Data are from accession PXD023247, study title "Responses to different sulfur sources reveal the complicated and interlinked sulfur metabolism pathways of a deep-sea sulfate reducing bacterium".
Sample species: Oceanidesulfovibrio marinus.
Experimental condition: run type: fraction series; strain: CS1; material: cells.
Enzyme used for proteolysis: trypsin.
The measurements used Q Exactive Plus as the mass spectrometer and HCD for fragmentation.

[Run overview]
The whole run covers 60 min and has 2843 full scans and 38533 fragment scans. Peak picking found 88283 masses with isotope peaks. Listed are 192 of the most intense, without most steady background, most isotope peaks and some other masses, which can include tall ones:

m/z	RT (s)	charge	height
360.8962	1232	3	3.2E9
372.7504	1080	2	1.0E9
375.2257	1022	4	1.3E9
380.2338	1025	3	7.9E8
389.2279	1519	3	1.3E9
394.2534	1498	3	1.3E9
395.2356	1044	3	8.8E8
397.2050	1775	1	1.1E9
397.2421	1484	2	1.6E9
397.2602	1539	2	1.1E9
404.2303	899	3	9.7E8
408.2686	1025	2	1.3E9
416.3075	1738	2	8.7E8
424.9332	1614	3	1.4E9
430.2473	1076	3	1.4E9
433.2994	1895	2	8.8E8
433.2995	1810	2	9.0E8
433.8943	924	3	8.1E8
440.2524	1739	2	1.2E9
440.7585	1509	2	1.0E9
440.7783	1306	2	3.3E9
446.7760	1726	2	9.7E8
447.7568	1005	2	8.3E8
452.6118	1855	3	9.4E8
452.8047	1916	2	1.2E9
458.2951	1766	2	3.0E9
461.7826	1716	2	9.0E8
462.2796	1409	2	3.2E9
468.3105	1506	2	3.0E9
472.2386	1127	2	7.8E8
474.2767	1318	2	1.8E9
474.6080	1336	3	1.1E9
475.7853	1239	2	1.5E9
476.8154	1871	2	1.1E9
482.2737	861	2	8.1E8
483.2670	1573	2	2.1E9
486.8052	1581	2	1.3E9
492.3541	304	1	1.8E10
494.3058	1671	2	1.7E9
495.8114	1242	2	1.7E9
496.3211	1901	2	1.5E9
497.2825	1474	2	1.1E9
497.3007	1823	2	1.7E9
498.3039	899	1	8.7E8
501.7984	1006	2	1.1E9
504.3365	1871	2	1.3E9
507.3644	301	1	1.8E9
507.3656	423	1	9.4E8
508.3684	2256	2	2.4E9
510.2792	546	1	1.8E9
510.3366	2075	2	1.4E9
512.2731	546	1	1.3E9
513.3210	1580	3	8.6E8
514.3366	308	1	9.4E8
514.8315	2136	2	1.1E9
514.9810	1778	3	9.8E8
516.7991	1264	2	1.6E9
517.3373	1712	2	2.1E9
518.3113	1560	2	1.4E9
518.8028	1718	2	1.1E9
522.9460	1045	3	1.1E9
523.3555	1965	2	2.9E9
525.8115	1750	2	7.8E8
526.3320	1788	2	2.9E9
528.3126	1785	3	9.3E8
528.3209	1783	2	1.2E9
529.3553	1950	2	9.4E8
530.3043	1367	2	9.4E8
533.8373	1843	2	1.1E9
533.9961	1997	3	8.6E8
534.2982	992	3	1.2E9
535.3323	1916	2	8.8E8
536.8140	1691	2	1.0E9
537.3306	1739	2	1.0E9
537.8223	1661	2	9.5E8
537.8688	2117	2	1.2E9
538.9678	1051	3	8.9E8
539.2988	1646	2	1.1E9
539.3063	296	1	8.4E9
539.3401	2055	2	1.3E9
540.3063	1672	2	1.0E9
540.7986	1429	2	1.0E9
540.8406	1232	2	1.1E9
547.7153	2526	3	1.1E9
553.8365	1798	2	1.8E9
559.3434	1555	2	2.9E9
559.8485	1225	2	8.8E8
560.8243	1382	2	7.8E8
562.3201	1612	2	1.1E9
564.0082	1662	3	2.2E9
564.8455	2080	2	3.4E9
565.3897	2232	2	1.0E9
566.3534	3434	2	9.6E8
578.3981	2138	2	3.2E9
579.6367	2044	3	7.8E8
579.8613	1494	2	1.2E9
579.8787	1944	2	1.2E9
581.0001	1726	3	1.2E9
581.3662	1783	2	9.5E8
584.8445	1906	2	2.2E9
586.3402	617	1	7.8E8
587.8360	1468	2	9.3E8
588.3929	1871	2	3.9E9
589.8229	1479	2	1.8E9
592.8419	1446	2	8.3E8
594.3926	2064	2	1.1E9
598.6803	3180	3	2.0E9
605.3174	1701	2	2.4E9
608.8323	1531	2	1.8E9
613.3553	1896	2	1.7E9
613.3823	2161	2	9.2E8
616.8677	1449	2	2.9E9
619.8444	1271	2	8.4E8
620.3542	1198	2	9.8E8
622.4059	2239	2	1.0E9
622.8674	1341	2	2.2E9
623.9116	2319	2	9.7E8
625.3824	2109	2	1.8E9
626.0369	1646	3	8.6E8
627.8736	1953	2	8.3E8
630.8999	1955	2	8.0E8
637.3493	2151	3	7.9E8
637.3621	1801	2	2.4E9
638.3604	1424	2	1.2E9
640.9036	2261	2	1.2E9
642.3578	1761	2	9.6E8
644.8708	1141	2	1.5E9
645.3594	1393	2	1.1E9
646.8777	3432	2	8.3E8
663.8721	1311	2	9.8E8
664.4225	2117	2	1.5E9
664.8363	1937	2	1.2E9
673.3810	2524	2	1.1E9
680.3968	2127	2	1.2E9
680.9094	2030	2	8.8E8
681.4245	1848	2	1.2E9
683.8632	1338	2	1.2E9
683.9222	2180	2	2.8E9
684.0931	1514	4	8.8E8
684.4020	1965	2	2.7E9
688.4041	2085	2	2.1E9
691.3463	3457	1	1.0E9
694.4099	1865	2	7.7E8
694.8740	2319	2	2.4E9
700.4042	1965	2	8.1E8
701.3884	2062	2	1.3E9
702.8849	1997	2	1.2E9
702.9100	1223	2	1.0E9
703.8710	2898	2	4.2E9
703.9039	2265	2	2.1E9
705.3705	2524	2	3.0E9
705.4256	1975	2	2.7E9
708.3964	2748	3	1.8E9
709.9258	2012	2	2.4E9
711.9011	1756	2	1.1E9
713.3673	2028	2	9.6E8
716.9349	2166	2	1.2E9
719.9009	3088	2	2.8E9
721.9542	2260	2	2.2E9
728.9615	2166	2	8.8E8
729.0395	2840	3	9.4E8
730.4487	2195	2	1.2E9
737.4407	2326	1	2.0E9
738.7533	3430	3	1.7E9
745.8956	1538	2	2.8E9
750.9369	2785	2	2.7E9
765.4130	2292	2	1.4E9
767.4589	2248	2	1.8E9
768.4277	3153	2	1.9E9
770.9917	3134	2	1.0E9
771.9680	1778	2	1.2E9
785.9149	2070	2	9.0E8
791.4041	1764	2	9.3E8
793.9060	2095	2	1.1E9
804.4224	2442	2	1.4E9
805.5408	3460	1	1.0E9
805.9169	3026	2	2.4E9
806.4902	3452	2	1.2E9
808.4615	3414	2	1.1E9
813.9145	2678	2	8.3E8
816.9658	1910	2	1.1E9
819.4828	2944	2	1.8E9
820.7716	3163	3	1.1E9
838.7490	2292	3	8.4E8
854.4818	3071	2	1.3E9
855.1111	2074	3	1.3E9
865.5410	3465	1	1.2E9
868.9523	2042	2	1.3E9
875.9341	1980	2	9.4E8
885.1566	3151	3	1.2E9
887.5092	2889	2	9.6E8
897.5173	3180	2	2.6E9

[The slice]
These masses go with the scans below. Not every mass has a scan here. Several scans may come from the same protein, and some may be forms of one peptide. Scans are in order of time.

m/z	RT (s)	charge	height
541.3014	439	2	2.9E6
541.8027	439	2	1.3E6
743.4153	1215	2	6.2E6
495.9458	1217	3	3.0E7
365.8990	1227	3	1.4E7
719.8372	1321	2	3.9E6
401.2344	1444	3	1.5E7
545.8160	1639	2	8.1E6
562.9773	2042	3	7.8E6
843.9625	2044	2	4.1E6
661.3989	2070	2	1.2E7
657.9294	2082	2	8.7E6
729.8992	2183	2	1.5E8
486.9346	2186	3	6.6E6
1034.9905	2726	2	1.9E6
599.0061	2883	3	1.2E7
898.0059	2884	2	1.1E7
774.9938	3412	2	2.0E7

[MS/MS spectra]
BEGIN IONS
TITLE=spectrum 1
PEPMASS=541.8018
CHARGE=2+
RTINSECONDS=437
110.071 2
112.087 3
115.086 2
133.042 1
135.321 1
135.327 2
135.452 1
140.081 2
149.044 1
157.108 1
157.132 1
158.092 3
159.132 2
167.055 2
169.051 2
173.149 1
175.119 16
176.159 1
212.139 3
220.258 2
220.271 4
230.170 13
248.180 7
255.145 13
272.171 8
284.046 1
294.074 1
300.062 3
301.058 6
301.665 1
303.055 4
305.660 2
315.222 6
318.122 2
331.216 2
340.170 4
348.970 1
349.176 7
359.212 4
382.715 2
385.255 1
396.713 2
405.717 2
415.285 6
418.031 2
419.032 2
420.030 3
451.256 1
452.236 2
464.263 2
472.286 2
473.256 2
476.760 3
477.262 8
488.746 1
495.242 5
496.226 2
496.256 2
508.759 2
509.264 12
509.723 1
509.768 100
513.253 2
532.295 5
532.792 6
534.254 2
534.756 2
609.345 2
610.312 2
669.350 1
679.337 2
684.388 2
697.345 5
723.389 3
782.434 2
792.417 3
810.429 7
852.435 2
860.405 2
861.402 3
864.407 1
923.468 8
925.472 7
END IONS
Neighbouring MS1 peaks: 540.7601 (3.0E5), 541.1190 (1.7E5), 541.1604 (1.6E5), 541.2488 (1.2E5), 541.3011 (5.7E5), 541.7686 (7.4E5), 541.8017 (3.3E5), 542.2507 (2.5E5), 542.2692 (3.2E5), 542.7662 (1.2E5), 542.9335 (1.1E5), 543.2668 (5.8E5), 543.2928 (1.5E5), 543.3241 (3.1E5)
Best candidate: [+229.1629]-ENHSIPR as its M+1 isotope - 0.99
Source protein: Ribonuclease R (rnr, A0ABX6N9Z5)
Marked peaks: y1 175.119; y2 272.171; y3 385.255; y4 472.286; y5 609.345; y6 723.389; b1 359.212; b2 473.256; b3 610.312; b4 697.345; b4^2 349.176; b5 810.429; b5^2 405.717; y1-H2O 157.108; y1-NH3 158.092; y2-NH3 255.145; b4-H2O 679.337; b4-H2O^2 340.170; b5-H2O 792.417; b5-H2O^2 396.713; a1 331.216; a4 669.350; a5 782.434; precursor-H2O^2 532.295; precursor-NH3^2 532.792; Imm-H 110.071; Imm-R-NH3 112.087; cleaved tag 230.170

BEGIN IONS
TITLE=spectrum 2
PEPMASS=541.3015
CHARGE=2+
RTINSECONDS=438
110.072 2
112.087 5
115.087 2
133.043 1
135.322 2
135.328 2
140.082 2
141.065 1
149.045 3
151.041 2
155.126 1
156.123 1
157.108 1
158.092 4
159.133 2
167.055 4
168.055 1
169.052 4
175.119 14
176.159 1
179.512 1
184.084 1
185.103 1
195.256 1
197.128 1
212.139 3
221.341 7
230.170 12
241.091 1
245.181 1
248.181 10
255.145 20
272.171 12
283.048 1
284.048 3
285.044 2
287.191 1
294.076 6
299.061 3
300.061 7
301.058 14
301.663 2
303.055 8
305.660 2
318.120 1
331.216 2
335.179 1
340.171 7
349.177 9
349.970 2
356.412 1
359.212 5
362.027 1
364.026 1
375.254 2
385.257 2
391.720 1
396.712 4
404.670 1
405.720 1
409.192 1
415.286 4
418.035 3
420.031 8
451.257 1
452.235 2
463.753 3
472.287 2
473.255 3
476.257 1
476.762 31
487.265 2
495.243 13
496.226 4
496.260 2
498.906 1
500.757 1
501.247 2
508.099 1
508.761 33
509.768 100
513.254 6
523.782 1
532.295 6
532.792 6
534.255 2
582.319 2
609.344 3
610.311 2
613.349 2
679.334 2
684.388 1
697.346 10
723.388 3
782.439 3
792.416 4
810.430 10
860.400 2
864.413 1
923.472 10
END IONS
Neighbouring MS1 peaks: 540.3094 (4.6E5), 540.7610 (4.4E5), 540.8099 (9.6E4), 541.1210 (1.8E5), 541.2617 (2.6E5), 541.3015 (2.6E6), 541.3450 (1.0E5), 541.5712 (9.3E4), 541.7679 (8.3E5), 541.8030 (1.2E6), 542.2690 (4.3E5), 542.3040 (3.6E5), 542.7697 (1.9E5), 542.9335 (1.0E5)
Best candidate: [+229.1629]-ENHSIPR - 0.99
Source protein: Ribonuclease R (rnr, A0ABX6N9Z5)
Marked peaks: y1 175.119; y2 272.171; y3 385.257; y4 472.287; y5 609.344; y6 723.388; b1 359.212; b2 473.255; b3 610.311; b4 697.346; b4^2 349.177; b5 810.430; b5^2 405.720; y1-H2O 157.108; y1-NH3 158.092; y2-NH3 255.145; b4-H2O 679.334; b4-H2O^2 340.171; b5-H2O 792.416; b5-H2O^2 396.712; a1 331.216; a3 582.319; a5 782.439; precursor-H2O^2 532.295; precursor-NH3^2 532.792; Imm-H 110.072; Imm-R-NH3 112.087; cleaved tag 230.170

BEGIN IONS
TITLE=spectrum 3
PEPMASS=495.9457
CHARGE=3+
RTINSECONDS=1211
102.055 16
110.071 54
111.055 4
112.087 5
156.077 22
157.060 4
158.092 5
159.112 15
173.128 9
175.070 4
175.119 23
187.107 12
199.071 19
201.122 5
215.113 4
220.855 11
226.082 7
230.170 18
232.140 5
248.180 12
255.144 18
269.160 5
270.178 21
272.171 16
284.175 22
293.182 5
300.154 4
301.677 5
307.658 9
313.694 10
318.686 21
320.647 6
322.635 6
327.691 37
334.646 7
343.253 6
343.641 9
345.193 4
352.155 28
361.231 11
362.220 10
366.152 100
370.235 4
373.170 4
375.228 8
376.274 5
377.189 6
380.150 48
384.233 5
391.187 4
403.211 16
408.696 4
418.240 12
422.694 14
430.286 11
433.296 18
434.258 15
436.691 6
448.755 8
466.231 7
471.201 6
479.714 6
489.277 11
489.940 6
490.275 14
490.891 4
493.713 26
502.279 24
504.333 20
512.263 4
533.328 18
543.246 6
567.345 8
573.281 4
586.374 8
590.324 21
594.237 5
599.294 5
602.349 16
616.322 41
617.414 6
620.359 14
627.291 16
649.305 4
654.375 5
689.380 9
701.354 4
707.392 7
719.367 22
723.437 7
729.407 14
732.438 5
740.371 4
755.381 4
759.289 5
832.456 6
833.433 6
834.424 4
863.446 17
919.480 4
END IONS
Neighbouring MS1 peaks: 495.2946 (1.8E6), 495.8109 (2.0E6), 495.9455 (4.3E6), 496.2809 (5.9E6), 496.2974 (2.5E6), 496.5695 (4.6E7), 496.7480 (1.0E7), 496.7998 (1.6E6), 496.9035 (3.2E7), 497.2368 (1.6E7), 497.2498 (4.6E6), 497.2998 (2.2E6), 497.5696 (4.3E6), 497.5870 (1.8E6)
Best candidate: [+229.1629]-LSHSLETASVGR - 0.99
Source protein: Deoxyguanosinetriphosphate triphosphohydrolase (E8L03_12505, A0ABX6NGE6)
Marked peaks: y1 175.119; y2 232.140; y4 418.240; y5 489.277; y6 590.324; y7 719.367; y8 832.456; y9 919.480; b1 343.253; b2 430.286; b3 567.345; b3^2 284.175; b4 654.375; b4^2 327.691; b5^2 384.233; b6^2 448.755; y1-NH3 158.092; y2-NH3 215.113; y7-H2O 701.354; b4-H2O^2 318.686; b5-H2O^2 375.228; precursor-H2O^3 489.940; Imm-E 102.055; Imm-H 110.071; Imm-R-NH3 112.087; cleaved tag 230.170

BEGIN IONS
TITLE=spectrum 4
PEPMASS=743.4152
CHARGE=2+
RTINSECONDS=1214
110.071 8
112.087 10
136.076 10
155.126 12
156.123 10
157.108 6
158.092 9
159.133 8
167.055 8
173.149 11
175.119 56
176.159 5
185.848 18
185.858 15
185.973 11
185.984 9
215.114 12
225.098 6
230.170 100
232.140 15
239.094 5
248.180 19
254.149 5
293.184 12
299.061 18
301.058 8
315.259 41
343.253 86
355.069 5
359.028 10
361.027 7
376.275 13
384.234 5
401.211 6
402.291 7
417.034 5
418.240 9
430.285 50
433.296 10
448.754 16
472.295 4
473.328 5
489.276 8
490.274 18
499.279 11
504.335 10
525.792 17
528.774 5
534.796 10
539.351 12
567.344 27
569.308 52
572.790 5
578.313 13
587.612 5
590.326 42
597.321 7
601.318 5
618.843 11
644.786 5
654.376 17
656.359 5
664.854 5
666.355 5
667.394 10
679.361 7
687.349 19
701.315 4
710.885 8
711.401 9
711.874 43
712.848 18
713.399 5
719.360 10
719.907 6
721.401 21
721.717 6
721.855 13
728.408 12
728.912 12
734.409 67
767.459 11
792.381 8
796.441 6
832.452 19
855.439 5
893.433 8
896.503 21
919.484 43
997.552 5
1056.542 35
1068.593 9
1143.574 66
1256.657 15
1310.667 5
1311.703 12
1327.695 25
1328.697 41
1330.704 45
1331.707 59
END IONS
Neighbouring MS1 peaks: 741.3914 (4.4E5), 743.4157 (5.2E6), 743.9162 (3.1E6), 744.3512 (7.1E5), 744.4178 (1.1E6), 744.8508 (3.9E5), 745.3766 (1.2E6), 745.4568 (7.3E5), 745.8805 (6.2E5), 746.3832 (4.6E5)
The same neutral mass as scan 3, in a different charge state and at about the same time. Shared peaks include scan 3's y1, y2, y4, y5, y6, y7, y8 and y9.
Best candidate: [+229.1629]-LSHSLETASVGR - 0.99
Source protein: Deoxyguanosinetriphosphate triphosphohydrolase (E8L03_12505, A0ABX6NGE6)
Marked peaks: y1 175.119; y2 232.140; y4 418.240; y5 489.276; y6 590.326; y7 719.360; y8 832.452; y9 919.484; y10 1056.542; y10^2 528.774; y11 1143.574; b1 343.253; b2 430.285; b3 567.344; b4 654.376; b5 767.459; b6 896.503; b6^2 448.754; b7 997.552; b7^2 499.279; b8 1068.593; b8^2 534.796; b9^2 578.313; b11 1311.703; b11^2 656.359; y1-H2O 157.108; y1-NH3 158.092; y2-NH3 215.114; y4-NH3 401.211; b7-H2O^2 490.274; b8-H2O^2 525.792; b9-H2O^2 569.308; b10-H2O^2 618.843; a1 315.259; a2 402.291; a3 539.351; precursor-H2O^2 734.409; int. SH 225.098; Imm-H 110.071; Imm-R-NH3 112.087; cleaved tag 230.170

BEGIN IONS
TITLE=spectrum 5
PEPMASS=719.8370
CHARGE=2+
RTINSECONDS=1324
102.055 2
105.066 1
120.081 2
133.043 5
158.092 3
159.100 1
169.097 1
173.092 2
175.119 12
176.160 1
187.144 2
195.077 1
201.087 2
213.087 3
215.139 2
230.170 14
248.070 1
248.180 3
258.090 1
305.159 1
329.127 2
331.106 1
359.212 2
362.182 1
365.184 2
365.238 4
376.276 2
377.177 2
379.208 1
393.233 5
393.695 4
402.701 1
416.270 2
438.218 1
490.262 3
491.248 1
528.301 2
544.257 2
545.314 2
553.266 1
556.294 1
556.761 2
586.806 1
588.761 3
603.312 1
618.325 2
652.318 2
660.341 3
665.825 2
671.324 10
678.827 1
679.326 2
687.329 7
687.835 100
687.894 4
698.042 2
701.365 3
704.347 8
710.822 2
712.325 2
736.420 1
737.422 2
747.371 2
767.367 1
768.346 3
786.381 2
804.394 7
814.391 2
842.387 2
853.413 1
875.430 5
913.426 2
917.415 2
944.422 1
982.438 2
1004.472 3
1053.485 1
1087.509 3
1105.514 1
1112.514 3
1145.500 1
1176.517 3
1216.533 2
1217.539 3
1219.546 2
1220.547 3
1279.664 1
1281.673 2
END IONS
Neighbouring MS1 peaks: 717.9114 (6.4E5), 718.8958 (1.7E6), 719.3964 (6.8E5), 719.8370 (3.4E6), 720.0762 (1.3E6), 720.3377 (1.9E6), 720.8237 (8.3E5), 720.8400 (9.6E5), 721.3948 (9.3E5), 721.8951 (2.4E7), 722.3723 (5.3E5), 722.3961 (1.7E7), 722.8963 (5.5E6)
Best candidate: [+229.1629]-YYDGNAM[+15.9949]GFR - 0.99
Source protein: Deoxyguanosinetriphosphate triphosphohydrolase (E8L03_12505, A0ABX6NGE6)
Marked peaks: y1 175.119; y3 379.208; y7 768.346; b1 393.233; b2 556.294; b3 671.324; b5 842.387; b6 913.426; y1-NH3 158.092; y2-NH3 305.159; y3-NH3 362.182; y7-CH4SO 704.347; y9-CH4SO 982.438; b8-CH4SO 1053.485; a1 365.238; a2 528.301; a5 814.391; precursor-CH4SO^2 687.835; Imm-F 120.081; cleaved tag 230.170

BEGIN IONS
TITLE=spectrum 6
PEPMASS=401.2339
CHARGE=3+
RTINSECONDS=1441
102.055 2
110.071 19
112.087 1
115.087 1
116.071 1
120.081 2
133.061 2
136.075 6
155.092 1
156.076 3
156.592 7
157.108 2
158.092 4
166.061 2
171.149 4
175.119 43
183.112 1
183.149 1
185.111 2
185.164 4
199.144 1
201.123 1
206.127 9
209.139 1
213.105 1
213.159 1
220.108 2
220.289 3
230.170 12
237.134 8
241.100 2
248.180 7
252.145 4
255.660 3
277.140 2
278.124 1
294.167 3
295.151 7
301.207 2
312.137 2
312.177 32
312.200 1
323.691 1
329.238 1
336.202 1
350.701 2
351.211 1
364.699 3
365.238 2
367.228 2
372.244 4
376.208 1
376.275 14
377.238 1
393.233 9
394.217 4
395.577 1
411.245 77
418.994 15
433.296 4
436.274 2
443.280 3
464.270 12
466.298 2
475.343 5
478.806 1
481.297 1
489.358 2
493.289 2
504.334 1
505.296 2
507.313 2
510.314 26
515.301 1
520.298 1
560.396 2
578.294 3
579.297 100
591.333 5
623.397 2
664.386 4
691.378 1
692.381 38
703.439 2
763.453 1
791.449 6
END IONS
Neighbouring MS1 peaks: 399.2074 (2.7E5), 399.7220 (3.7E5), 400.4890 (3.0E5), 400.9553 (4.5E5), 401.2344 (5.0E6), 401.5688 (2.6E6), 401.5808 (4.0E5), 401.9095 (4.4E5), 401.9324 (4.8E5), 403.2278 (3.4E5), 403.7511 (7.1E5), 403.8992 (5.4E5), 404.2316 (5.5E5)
Best candidate: [+229.1629]-YADLVVHR - 0.99
Source protein: Ribonuclease R (rnr, A0ABX6N9Z5)
Marked peaks: y1 175.119; y2 312.177; y2^2 156.592; y3 411.245; y3^2 206.127; y4 510.314; y4^2 255.660; y5 623.397; y5^2 312.200; b1 393.233; b2 464.270; b3 579.297; b4 692.381; b5 791.449; y1-H2O 157.108; y1-NH3 158.092; y2-H2O 294.167; y2-NH3 295.151; y3-NH3 394.217; y4-NH3 493.289; a1 365.238; a2 436.274; a4 664.386; a5 763.453; int. VV-CO 171.149; int. LV-CO 185.164; int. VV 199.144; int. VH-CO 209.139; int. LV 213.159; int. VH 237.134; int. VVH 336.202; Imm-H 110.071; Imm-R-NH3 112.087; Imm-Y 136.075; cleaved tag 230.170

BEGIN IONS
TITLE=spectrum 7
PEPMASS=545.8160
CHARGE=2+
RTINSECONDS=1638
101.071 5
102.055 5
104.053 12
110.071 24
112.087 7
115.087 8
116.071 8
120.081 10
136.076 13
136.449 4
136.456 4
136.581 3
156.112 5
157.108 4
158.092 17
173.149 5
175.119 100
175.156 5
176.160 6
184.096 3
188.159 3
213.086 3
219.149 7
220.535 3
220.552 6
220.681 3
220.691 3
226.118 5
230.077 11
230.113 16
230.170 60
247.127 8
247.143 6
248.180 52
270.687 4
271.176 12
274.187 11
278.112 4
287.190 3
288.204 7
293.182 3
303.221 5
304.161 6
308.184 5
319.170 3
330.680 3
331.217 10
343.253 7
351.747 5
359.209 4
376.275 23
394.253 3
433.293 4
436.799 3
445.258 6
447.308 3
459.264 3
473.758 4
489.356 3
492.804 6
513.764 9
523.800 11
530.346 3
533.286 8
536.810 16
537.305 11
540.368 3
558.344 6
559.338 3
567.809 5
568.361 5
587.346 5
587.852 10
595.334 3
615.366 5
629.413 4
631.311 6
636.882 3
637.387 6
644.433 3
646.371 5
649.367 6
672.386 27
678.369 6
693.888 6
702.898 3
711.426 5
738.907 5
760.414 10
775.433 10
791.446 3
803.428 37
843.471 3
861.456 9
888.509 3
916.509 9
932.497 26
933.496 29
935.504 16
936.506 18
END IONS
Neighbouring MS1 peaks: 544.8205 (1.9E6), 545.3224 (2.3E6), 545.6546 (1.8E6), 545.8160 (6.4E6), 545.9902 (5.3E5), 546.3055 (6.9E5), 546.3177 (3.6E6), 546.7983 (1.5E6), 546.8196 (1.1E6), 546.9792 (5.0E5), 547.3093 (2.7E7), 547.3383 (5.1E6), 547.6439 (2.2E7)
Best candidate: [+229.1629]-TNLGGMIR - 0.99
Source protein: Glycosyltransferase family 4 protein (E8L03_13020, A0ABX6NGW3)
Marked peaks: y1 175.119; y2 288.204; y5 533.286; y6 646.371; y7 760.414; b1 331.217; b2 445.258; b3 558.344; b4 615.366; b5 672.386; b6 803.428; b7 916.509; y1-H2O 157.108; y1-NH3 158.092; y2-NH3 271.176; a1 303.221; a3 530.346; a6 775.433; precursor-H2O^2 536.810; precursor-NH3^2 537.305; Imm-M 104.053; Imm-R-NH3 112.087; cleaved tag 230.170

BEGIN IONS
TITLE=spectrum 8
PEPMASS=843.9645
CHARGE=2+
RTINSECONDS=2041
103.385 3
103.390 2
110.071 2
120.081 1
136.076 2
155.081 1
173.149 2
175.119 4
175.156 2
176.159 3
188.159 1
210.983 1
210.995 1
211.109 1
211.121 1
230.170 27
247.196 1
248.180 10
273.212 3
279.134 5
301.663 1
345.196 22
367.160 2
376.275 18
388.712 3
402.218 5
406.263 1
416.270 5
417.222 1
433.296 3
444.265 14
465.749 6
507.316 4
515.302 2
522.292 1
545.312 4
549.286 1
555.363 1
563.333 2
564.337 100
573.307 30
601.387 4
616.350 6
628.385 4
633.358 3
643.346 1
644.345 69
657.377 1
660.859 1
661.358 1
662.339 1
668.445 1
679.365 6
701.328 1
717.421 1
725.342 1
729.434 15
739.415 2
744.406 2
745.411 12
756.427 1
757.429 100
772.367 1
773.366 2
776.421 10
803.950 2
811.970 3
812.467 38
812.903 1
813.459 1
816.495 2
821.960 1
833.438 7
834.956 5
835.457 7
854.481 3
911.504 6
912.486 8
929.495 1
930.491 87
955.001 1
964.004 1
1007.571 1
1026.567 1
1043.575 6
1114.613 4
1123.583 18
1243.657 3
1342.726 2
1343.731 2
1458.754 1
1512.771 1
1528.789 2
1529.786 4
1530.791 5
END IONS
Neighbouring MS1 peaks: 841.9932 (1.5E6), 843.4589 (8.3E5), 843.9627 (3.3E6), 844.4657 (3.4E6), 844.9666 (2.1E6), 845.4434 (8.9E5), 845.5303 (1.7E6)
Best candidate: [+229.1629]-DVEALPGPN[+0.9840]GMK[+229.1629] - 0.99
Source protein: Ribonuclease R (rnr, A0ABX6N9Z5)
Marked peaks: y1 376.275; y2 507.316; y3 564.337; y4 679.365; y5 776.421; y6 833.438; y6^2 417.222; y7 930.491; y7^2 465.749; y8 1043.575; y8^2 522.292; y9 1114.613; y10 1243.657; y11 1342.726; b1 345.196; b2 444.265; b3 573.307; b4 644.345; b5 757.429; b6 854.481; b7 911.504; b9 1123.583; y4-H2O 661.358; y4-NH3 662.339; b5-H2O 739.415; a2 416.270; a3 545.312; a4 616.350; a5 729.434; precursor-H2O^2 834.956; int. PG 155.081; int. PGPN[+0.9840] 367.160; cleaved tag 230.170; precursor-H2O^2 isotope 835.457; y11 isotope 1343.731

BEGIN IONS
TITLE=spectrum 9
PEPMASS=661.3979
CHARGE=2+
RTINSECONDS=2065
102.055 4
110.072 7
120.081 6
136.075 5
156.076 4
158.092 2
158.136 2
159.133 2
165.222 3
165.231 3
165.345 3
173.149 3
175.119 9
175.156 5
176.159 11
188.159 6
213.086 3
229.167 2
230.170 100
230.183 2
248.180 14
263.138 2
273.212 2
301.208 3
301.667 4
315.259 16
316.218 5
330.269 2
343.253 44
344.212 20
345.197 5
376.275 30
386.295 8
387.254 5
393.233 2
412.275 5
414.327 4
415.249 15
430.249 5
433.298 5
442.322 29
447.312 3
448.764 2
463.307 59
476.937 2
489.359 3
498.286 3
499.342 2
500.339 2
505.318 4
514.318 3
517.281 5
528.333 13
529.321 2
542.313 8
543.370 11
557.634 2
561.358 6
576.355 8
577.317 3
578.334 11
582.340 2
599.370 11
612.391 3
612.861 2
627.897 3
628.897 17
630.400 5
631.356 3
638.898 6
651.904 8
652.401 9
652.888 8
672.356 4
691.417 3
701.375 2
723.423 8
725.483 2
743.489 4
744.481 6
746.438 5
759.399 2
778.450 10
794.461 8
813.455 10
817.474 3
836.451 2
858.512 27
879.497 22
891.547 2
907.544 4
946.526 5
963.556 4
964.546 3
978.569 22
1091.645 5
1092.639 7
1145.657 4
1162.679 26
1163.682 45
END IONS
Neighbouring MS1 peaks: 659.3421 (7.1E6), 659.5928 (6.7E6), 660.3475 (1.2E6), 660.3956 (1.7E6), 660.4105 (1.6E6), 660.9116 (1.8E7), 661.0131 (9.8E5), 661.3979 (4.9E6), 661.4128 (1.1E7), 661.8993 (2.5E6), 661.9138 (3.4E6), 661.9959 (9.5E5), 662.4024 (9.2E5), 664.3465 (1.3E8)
Best candidate: [+229.1629]-NALAFAEK[+229.1629] - 0.99
Source protein: Glycosyltransferase family 4 protein (E8L03_13020, A0ABX6NGW3)
Marked peaks: y1 376.275; y2 505.318; y3 576.355; y4 723.423; y5 794.461; y6 907.544; b1 344.212; b2 415.249; b3 528.333; b4 599.370; b5 746.438; b6 817.474; b7 946.526; b4-NH3 582.340; a1 316.218; a2 387.254; a3 500.339; precursor-NH3^2 652.888; Imm-E 102.055; Imm-F 120.081; cleaved tag 230.170
Looks chimeric with: [+229.1629]-LVTSLDSK[+229.1629] (2+, m/z 660.91): b2 442.322; y2 463.307; b3 543.370; y3 578.334; b4 630.400; y4 691.417; b5 743.489; y5 778.450; b6 858.512; y6 879.497; y7 978.569

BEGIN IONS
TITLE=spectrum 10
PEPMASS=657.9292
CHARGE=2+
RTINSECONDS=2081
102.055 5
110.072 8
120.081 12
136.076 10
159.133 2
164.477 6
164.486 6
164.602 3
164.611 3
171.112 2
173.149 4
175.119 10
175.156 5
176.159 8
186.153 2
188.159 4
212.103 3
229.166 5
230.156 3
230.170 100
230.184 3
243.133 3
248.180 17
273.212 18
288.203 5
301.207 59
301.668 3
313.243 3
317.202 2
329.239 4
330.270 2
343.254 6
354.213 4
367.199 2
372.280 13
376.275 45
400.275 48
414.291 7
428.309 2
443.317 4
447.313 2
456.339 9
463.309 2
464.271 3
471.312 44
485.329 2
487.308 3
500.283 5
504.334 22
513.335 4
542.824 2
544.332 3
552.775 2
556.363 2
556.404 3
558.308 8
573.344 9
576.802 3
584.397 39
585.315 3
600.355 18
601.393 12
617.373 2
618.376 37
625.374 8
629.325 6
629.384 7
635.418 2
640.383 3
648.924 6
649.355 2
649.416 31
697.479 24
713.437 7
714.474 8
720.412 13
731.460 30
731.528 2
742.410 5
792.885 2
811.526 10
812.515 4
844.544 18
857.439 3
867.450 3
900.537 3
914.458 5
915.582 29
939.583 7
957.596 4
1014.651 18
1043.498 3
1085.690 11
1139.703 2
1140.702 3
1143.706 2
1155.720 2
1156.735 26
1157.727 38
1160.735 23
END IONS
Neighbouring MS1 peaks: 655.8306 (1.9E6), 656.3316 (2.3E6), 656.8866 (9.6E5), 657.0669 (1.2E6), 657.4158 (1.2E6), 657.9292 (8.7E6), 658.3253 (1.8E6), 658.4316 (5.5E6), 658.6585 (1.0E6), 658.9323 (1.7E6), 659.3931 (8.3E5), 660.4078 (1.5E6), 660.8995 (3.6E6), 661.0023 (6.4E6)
Best candidate: [+229.1629]-AVALLNQK[+229.1629] - 0.99
Source protein: Glycosyltransferase family 4 protein (E8L03_13020, A0ABX6NGW3)
Marked peaks: y1 376.275; y2 504.334; y3 618.376; y4 731.460; y5 844.544; y6 915.582; y7 1014.651; b1 301.207; b2 400.275; b3 471.312; b4 584.397; b5 697.479; b6 811.526; b7 939.583; y2-NH3 487.308; a1 273.212; a2 372.280; a3 443.317; a4 556.404; precursor-H2O^2 648.924; precursor-NH3^2 649.416; int. VA 171.112; cleaved tag 230.170

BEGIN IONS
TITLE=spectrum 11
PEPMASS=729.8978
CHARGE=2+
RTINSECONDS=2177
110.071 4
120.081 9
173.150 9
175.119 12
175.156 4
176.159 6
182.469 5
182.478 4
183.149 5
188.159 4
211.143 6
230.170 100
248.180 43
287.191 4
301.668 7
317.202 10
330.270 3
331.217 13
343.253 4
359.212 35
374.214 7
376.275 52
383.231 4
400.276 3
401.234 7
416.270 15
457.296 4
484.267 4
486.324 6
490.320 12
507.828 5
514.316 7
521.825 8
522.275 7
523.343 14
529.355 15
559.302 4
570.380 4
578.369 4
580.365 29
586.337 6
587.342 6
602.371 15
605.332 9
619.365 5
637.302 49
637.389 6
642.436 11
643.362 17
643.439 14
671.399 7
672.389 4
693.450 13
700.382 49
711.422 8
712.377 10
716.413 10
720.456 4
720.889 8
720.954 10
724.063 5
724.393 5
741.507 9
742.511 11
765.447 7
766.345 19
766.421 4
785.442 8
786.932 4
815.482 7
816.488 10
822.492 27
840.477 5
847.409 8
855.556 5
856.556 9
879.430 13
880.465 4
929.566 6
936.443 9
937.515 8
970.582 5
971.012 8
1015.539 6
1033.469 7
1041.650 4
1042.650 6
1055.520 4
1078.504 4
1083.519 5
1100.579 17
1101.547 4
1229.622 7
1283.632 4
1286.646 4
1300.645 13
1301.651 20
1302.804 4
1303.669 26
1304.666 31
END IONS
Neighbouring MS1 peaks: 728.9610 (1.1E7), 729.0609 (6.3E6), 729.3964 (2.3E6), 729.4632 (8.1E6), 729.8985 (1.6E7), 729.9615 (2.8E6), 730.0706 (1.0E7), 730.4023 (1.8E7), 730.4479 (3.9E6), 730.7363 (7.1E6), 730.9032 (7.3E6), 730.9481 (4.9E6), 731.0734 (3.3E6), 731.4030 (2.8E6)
Best candidate: [+229.1629]-EYDELGFK[+229.1629] - 0.99
Source protein: Deoxyguanosinetriphosphate triphosphohydrolase (E8L03_12505, A0ABX6NGE6)
Marked peaks: y1 376.275; y2 523.343; y3 580.365; y4 693.450; y5 822.492; y6 937.515; y7 1100.579; b1 359.212; b2 522.275; b3 637.302; b4 766.345; b5 879.430; b6 936.443; b7 1083.519; a1 331.217; a7 1055.520; precursor-H2O^2 720.889; Imm-F 120.081; cleaved tag 230.170

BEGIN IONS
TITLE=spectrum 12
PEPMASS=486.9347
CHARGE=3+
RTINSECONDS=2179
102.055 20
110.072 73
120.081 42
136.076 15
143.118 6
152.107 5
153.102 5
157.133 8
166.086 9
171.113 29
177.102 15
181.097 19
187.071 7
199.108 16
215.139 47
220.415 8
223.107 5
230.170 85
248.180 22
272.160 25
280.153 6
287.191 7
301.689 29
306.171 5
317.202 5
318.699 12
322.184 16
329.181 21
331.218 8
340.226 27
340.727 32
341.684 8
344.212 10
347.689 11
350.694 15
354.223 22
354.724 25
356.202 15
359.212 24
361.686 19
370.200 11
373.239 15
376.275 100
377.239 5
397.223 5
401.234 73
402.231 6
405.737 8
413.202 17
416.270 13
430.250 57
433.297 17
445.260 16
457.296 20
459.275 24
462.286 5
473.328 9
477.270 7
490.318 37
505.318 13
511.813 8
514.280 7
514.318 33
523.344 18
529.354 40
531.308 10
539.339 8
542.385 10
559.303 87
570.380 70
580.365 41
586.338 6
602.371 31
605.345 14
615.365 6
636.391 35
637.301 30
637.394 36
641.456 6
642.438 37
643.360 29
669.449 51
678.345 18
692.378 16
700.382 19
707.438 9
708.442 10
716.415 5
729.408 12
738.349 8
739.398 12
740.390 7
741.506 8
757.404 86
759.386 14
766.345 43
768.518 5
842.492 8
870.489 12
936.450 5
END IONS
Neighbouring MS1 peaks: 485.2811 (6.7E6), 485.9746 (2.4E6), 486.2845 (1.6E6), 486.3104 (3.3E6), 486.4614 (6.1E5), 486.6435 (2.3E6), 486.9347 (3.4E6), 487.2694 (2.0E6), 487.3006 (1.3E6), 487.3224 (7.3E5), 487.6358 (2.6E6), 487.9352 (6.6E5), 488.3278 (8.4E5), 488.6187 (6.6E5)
The same neutral mass as scan 11, at another charge and at about the same time. Recurring here: that scan's b1, b3, b4, b6, y1, y2 and y3.
Best candidate: [+229.1629]-EYDELGFK[+229.1629] - 0.99
Source protein: Deoxyguanosinetriphosphate triphosphohydrolase (E8L03_12505, A0ABX6NGE6)
Marked peaks: y1 376.275; y2 523.344; y3 580.365; b1 359.212; b3 637.301; b4 766.345; b6 936.450; a1 331.218; a4 738.349; Imm-E 102.055; Imm-F 120.081; Imm-Y 136.076; cleaved tag 230.170

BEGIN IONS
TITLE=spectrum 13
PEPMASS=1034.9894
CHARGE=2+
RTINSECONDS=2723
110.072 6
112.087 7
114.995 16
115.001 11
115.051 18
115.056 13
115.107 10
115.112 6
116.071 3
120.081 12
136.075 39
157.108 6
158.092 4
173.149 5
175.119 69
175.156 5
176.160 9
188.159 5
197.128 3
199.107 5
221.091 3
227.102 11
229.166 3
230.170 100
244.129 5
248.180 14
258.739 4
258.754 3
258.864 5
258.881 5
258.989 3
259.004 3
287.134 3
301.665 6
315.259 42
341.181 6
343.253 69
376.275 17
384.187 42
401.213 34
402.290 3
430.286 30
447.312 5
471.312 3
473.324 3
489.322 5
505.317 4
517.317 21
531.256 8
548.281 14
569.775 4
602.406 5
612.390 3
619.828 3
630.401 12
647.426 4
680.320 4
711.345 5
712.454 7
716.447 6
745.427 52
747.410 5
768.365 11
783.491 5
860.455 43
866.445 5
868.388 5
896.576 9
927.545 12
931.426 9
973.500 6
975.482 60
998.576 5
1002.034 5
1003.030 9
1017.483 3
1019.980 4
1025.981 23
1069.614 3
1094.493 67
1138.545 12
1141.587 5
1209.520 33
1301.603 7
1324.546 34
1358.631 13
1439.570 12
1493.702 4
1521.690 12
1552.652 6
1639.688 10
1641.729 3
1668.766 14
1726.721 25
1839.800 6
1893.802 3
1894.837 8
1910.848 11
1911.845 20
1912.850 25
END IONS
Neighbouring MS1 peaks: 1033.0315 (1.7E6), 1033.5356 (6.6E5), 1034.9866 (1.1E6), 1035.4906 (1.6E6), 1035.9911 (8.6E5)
Best candidate: [+229.1629]-LSSLDDDYYGYFPER - 0.99
Source protein: Ribonuclease R (rnr, A0ABX6N9Z5)
Marked peaks: y1 175.119; y3 401.213; y4 548.281; y5 711.345; y6 768.365; y7 931.426; y8 1094.493; y9 1209.520; y10 1324.546; y11 1439.570; y12 1552.652; y13 1639.688; y14 1726.721; b1 343.253; b2 430.286; b3 517.317; b4 630.401; b5 745.427; b6 860.455; b7 975.482; b8 1138.545; b9 1301.603; b10 1358.631; b11 1521.690; b12 1668.766; y1-H2O 157.108; y1-NH3 158.092; y2-NH3 287.134; y3-NH3 384.187; y4-NH3 531.256; b4-H2O 612.390; a1 315.259; a2 402.290; a3 489.322; a4 602.406; a11 1493.702; precursor-H2O^2 1025.981; int. PE-CO 199.107; int. YG 221.091; int. PE 227.102; Imm-R-NH3 112.087; Imm-F 120.081; Imm-Y 136.075; cleaved tag 230.170

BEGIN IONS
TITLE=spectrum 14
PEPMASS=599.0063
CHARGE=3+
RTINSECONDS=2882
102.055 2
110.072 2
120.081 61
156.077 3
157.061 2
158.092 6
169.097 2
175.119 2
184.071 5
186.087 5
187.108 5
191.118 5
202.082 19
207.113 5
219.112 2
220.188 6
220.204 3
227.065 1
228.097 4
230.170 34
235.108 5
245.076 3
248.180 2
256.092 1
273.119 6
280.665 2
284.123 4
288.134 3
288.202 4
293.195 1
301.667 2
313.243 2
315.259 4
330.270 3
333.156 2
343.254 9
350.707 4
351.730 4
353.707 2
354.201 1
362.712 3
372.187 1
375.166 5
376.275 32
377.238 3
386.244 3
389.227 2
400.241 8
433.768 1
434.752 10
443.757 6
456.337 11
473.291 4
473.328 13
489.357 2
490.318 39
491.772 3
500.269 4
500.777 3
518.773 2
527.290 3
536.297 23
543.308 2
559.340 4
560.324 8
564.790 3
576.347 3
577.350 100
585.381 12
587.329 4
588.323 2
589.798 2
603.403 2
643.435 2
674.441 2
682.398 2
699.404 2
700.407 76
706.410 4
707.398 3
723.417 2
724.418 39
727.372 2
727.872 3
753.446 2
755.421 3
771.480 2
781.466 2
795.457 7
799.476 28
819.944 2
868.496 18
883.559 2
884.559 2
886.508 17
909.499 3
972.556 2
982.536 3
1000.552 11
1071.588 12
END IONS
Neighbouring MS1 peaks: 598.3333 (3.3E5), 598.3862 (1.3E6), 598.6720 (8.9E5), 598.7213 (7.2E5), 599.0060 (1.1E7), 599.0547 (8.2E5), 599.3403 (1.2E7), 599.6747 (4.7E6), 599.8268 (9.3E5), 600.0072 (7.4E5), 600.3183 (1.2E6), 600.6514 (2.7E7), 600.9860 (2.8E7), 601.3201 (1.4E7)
Best candidate: [+229.1629]-LIEDVSNAFSNK[+229.1629] - 0.99
Source protein: Deoxyguanosinetriphosphate triphosphohydrolase (E8L03_12505, A0ABX6NGE6)
Marked peaks: y1 376.275; y2 490.318; y3 577.350; y4 724.418; y4^2 362.712; y5 795.457; y6 909.499; b1 343.254; b2 456.337; b3 585.381; b4 700.407; b5 799.476; b6 886.508; b7 1000.552; b8 1071.588; y2-NH3 473.291; y3-H2O 559.340; y3-NH3 560.324; y3-NH3^2 280.665; y4-H2O 706.410; y4-NH3 707.398; y4-H2O^2 353.707; y4-NH3^2 354.201; y5-H2O^2 389.227; b4-H2O 682.398; b5-H2O 781.466; b6-H2O 868.496; b7-H2O 982.536; a1 315.259; a5 771.480; a7 972.556; int. NA-CO 158.092; int. VS-H2O 169.097; int. SN-H2O 184.071; int. NA 186.087; int. VS 187.108; int. AF-CO 191.118; int. SN 202.082; int. FS-CO 207.113; int. AF 219.112; int. ED-H2O 227.065; int. FS 235.108; int. ED 245.076; int. SNA 273.119; int. NAF 333.156; int. VSNA 372.187; Imm-E 102.055; Imm-F 120.081; cleaved tag 230.170

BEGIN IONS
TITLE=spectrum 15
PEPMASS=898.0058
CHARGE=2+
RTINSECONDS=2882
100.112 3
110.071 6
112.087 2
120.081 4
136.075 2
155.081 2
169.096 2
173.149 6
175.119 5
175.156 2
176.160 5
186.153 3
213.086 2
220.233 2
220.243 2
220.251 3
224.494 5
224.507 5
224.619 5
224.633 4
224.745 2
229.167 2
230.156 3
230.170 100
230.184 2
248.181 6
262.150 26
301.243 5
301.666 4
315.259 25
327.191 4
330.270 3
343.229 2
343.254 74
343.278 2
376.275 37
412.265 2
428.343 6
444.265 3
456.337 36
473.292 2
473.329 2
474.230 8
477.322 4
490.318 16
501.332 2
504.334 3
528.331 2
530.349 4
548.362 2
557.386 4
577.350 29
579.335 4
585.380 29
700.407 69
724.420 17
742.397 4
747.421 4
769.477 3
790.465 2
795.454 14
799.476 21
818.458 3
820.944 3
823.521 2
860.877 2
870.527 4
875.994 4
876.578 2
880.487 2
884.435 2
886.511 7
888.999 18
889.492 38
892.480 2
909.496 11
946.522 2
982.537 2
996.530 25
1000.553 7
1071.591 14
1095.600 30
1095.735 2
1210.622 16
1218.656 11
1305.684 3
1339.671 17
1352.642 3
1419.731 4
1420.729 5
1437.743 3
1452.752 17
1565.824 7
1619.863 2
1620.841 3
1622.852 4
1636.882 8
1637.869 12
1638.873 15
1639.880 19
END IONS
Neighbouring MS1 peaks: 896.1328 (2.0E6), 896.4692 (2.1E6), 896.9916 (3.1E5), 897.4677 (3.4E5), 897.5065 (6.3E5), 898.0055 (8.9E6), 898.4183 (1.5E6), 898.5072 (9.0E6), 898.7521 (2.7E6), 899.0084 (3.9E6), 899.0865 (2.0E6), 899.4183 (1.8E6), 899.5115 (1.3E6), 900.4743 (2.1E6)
The same neutral mass as scan 14, at another charge and at about the same time. Recurring here: that scan's b7, b8, y1, y2, y3, y4, y5 and y6.
Best candidate: [+229.1629]-LIEDVSNAFSNK[+229.1629] - 0.99
Source protein: Deoxyguanosinetriphosphate triphosphohydrolase (E8L03_12505, A0ABX6NGE6)
Marked peaks: y1 376.275; y2 490.318; y3 577.350; y4 724.420; y5 795.454; y6 909.496; y7 996.530; y8 1095.600; y9 1210.622; y10 1339.671; y11 1452.752; b1 343.254; b2 456.337; b3 585.380; b4 700.407; b5 799.476; b6 886.511; b7 1000.553; b8 1071.591; b9 1218.656; b10 1305.684; b11 1419.731; y2-NH3 473.292; y6-NH3 892.480; b7-H2O 982.537; a1 315.259; a2 428.343; a3 557.386; precursor-H2O^2 888.999; precursor-NH3^2 889.492; Imm-F 120.081; cleaved tag 230.170; b11 isotope 1420.729

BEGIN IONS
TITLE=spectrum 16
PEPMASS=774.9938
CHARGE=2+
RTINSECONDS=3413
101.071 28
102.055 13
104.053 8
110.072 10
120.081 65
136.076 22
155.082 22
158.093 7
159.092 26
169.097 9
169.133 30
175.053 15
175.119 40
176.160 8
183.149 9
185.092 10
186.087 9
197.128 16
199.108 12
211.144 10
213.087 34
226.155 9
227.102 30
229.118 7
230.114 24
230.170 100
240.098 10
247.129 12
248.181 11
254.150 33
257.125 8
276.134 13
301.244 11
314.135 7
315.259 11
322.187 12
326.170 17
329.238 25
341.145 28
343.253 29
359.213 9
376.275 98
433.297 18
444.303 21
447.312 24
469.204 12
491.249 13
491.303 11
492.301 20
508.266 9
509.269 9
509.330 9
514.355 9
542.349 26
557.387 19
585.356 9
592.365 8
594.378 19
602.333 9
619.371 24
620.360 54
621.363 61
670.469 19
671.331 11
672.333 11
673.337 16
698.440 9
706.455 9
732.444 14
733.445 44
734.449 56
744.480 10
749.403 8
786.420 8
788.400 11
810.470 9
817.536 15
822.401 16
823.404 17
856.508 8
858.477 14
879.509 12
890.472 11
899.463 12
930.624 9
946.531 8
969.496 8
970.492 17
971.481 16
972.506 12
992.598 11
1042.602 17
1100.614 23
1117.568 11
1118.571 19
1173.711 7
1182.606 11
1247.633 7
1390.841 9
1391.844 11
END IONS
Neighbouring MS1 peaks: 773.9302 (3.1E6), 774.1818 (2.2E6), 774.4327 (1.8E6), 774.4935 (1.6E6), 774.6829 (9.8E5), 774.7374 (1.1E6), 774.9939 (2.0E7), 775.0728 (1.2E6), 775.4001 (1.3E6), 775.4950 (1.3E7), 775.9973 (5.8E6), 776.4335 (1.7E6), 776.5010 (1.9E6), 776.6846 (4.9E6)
Best candidate: [+229.1629]-LTILFLQDK[+229.1629] - 0.99
Source protein: Ribonuclease R (rnr, A0ABX6N9Z5)
Marked peaks: y1 376.275; y2 491.303; y4 732.444; y5 879.509; y6 992.598; b1 343.253; b2 444.303; b3 557.387; b4 670.469; b5 817.536; b6 930.624; b8 1173.711; y3-NH3 602.333; a1 315.259; Imm-Q 101.071; Imm-F 120.081; cleaved tag 230.170

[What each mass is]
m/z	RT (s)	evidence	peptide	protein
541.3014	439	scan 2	[+229.1629]-ENHSIPR	rnr
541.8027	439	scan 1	[+229.1629]-ENHSIPR as its M+1 isotope	rnr
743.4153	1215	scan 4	[+229.1629]-LSHSLETASVGR	Deoxyguanosinetriphosphate triphosphohydrolase (A0ABX6NGE6)
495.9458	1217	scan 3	[+229.1629]-LSHSLETASVGR	Deoxyguanosinetriphosphate triphosphohydrolase (A0ABX6NGE6)
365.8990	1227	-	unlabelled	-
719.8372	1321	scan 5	[+229.1629]-YYDGNAM[+15.9949]GFR	Deoxyguanosinetriphosphate triphosphohydrolase (A0ABX6NGE6)
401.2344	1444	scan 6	[+229.1629]-YADLVVHR	rnr
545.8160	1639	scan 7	[+229.1629]-TNLGGMIR	Glycosyltransferase family 4 protein (A0ABX6NGW3)
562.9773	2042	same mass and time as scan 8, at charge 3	[+229.1629]-DVEALPGPN[+0.9840]GMK[+229.1629]	rnr
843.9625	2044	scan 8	[+229.1629]-DVEALPGPN[+0.9840]GMK[+229.1629]	rnr
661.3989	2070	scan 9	[+229.1629]-NALAFAEK[+229.1629]	Glycosyltransferase family 4 protein (A0ABX6NGW3)
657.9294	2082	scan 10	[+229.1629]-AVALLNQK[+229.1629]	Glycosyltransferase family 4 protein (A0ABX6NGW3)
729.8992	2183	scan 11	[+229.1629]-EYDELGFK[+229.1629]	Deoxyguanosinetriphosphate triphosphohydrolase (A0ABX6NGE6)
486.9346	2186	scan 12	[+229.1629]-EYDELGFK[+229.1629]	Deoxyguanosinetriphosphate triphosphohydrolase (A0ABX6NGE6)
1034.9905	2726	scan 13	[+229.1629]-LSSLDDDYYGYFPER	rnr
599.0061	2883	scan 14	[+229.1629]-LIEDVSNAFSNK[+229.1629]	Deoxyguanosinetriphosphate triphosphohydrolase (A0ABX6NGE6)
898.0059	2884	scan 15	[+229.1629]-LIEDVSNAFSNK[+229.1629]	Deoxyguanosinetriphosphate triphosphohydrolase (A0ABX6NGE6)
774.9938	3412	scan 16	[+229.1629]-LTILFLQDK[+229.1629]	rnr

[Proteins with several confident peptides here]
- Scans 1, 2, 6, 8, 13 and 16: 5 peptides of Ribonuclease R (rnr, A0ABX6N9Z5). These scans cover residues 227-233, 576-583, 593-604, 628-636 and 668-682 of its 722 residues.
- Scans 3, 4, 5, 11, 12, 14 and 15: 4 peptides of Deoxyguanosinetriphosphate triphosphohydrolase (E8L03_12505, A0ABX6NGE6). These scans cover residues 76-87, 163-172, 318-329 and 401-408 of its 463 residues.
- Scans 7, 9 and 10: 3 peptides of Glycosyltransferase family 4 protein (E8L03_13020, A0ABX6NGW3). These scans cover residues 229-236, 316-323 and 359-366 of its 385 residues.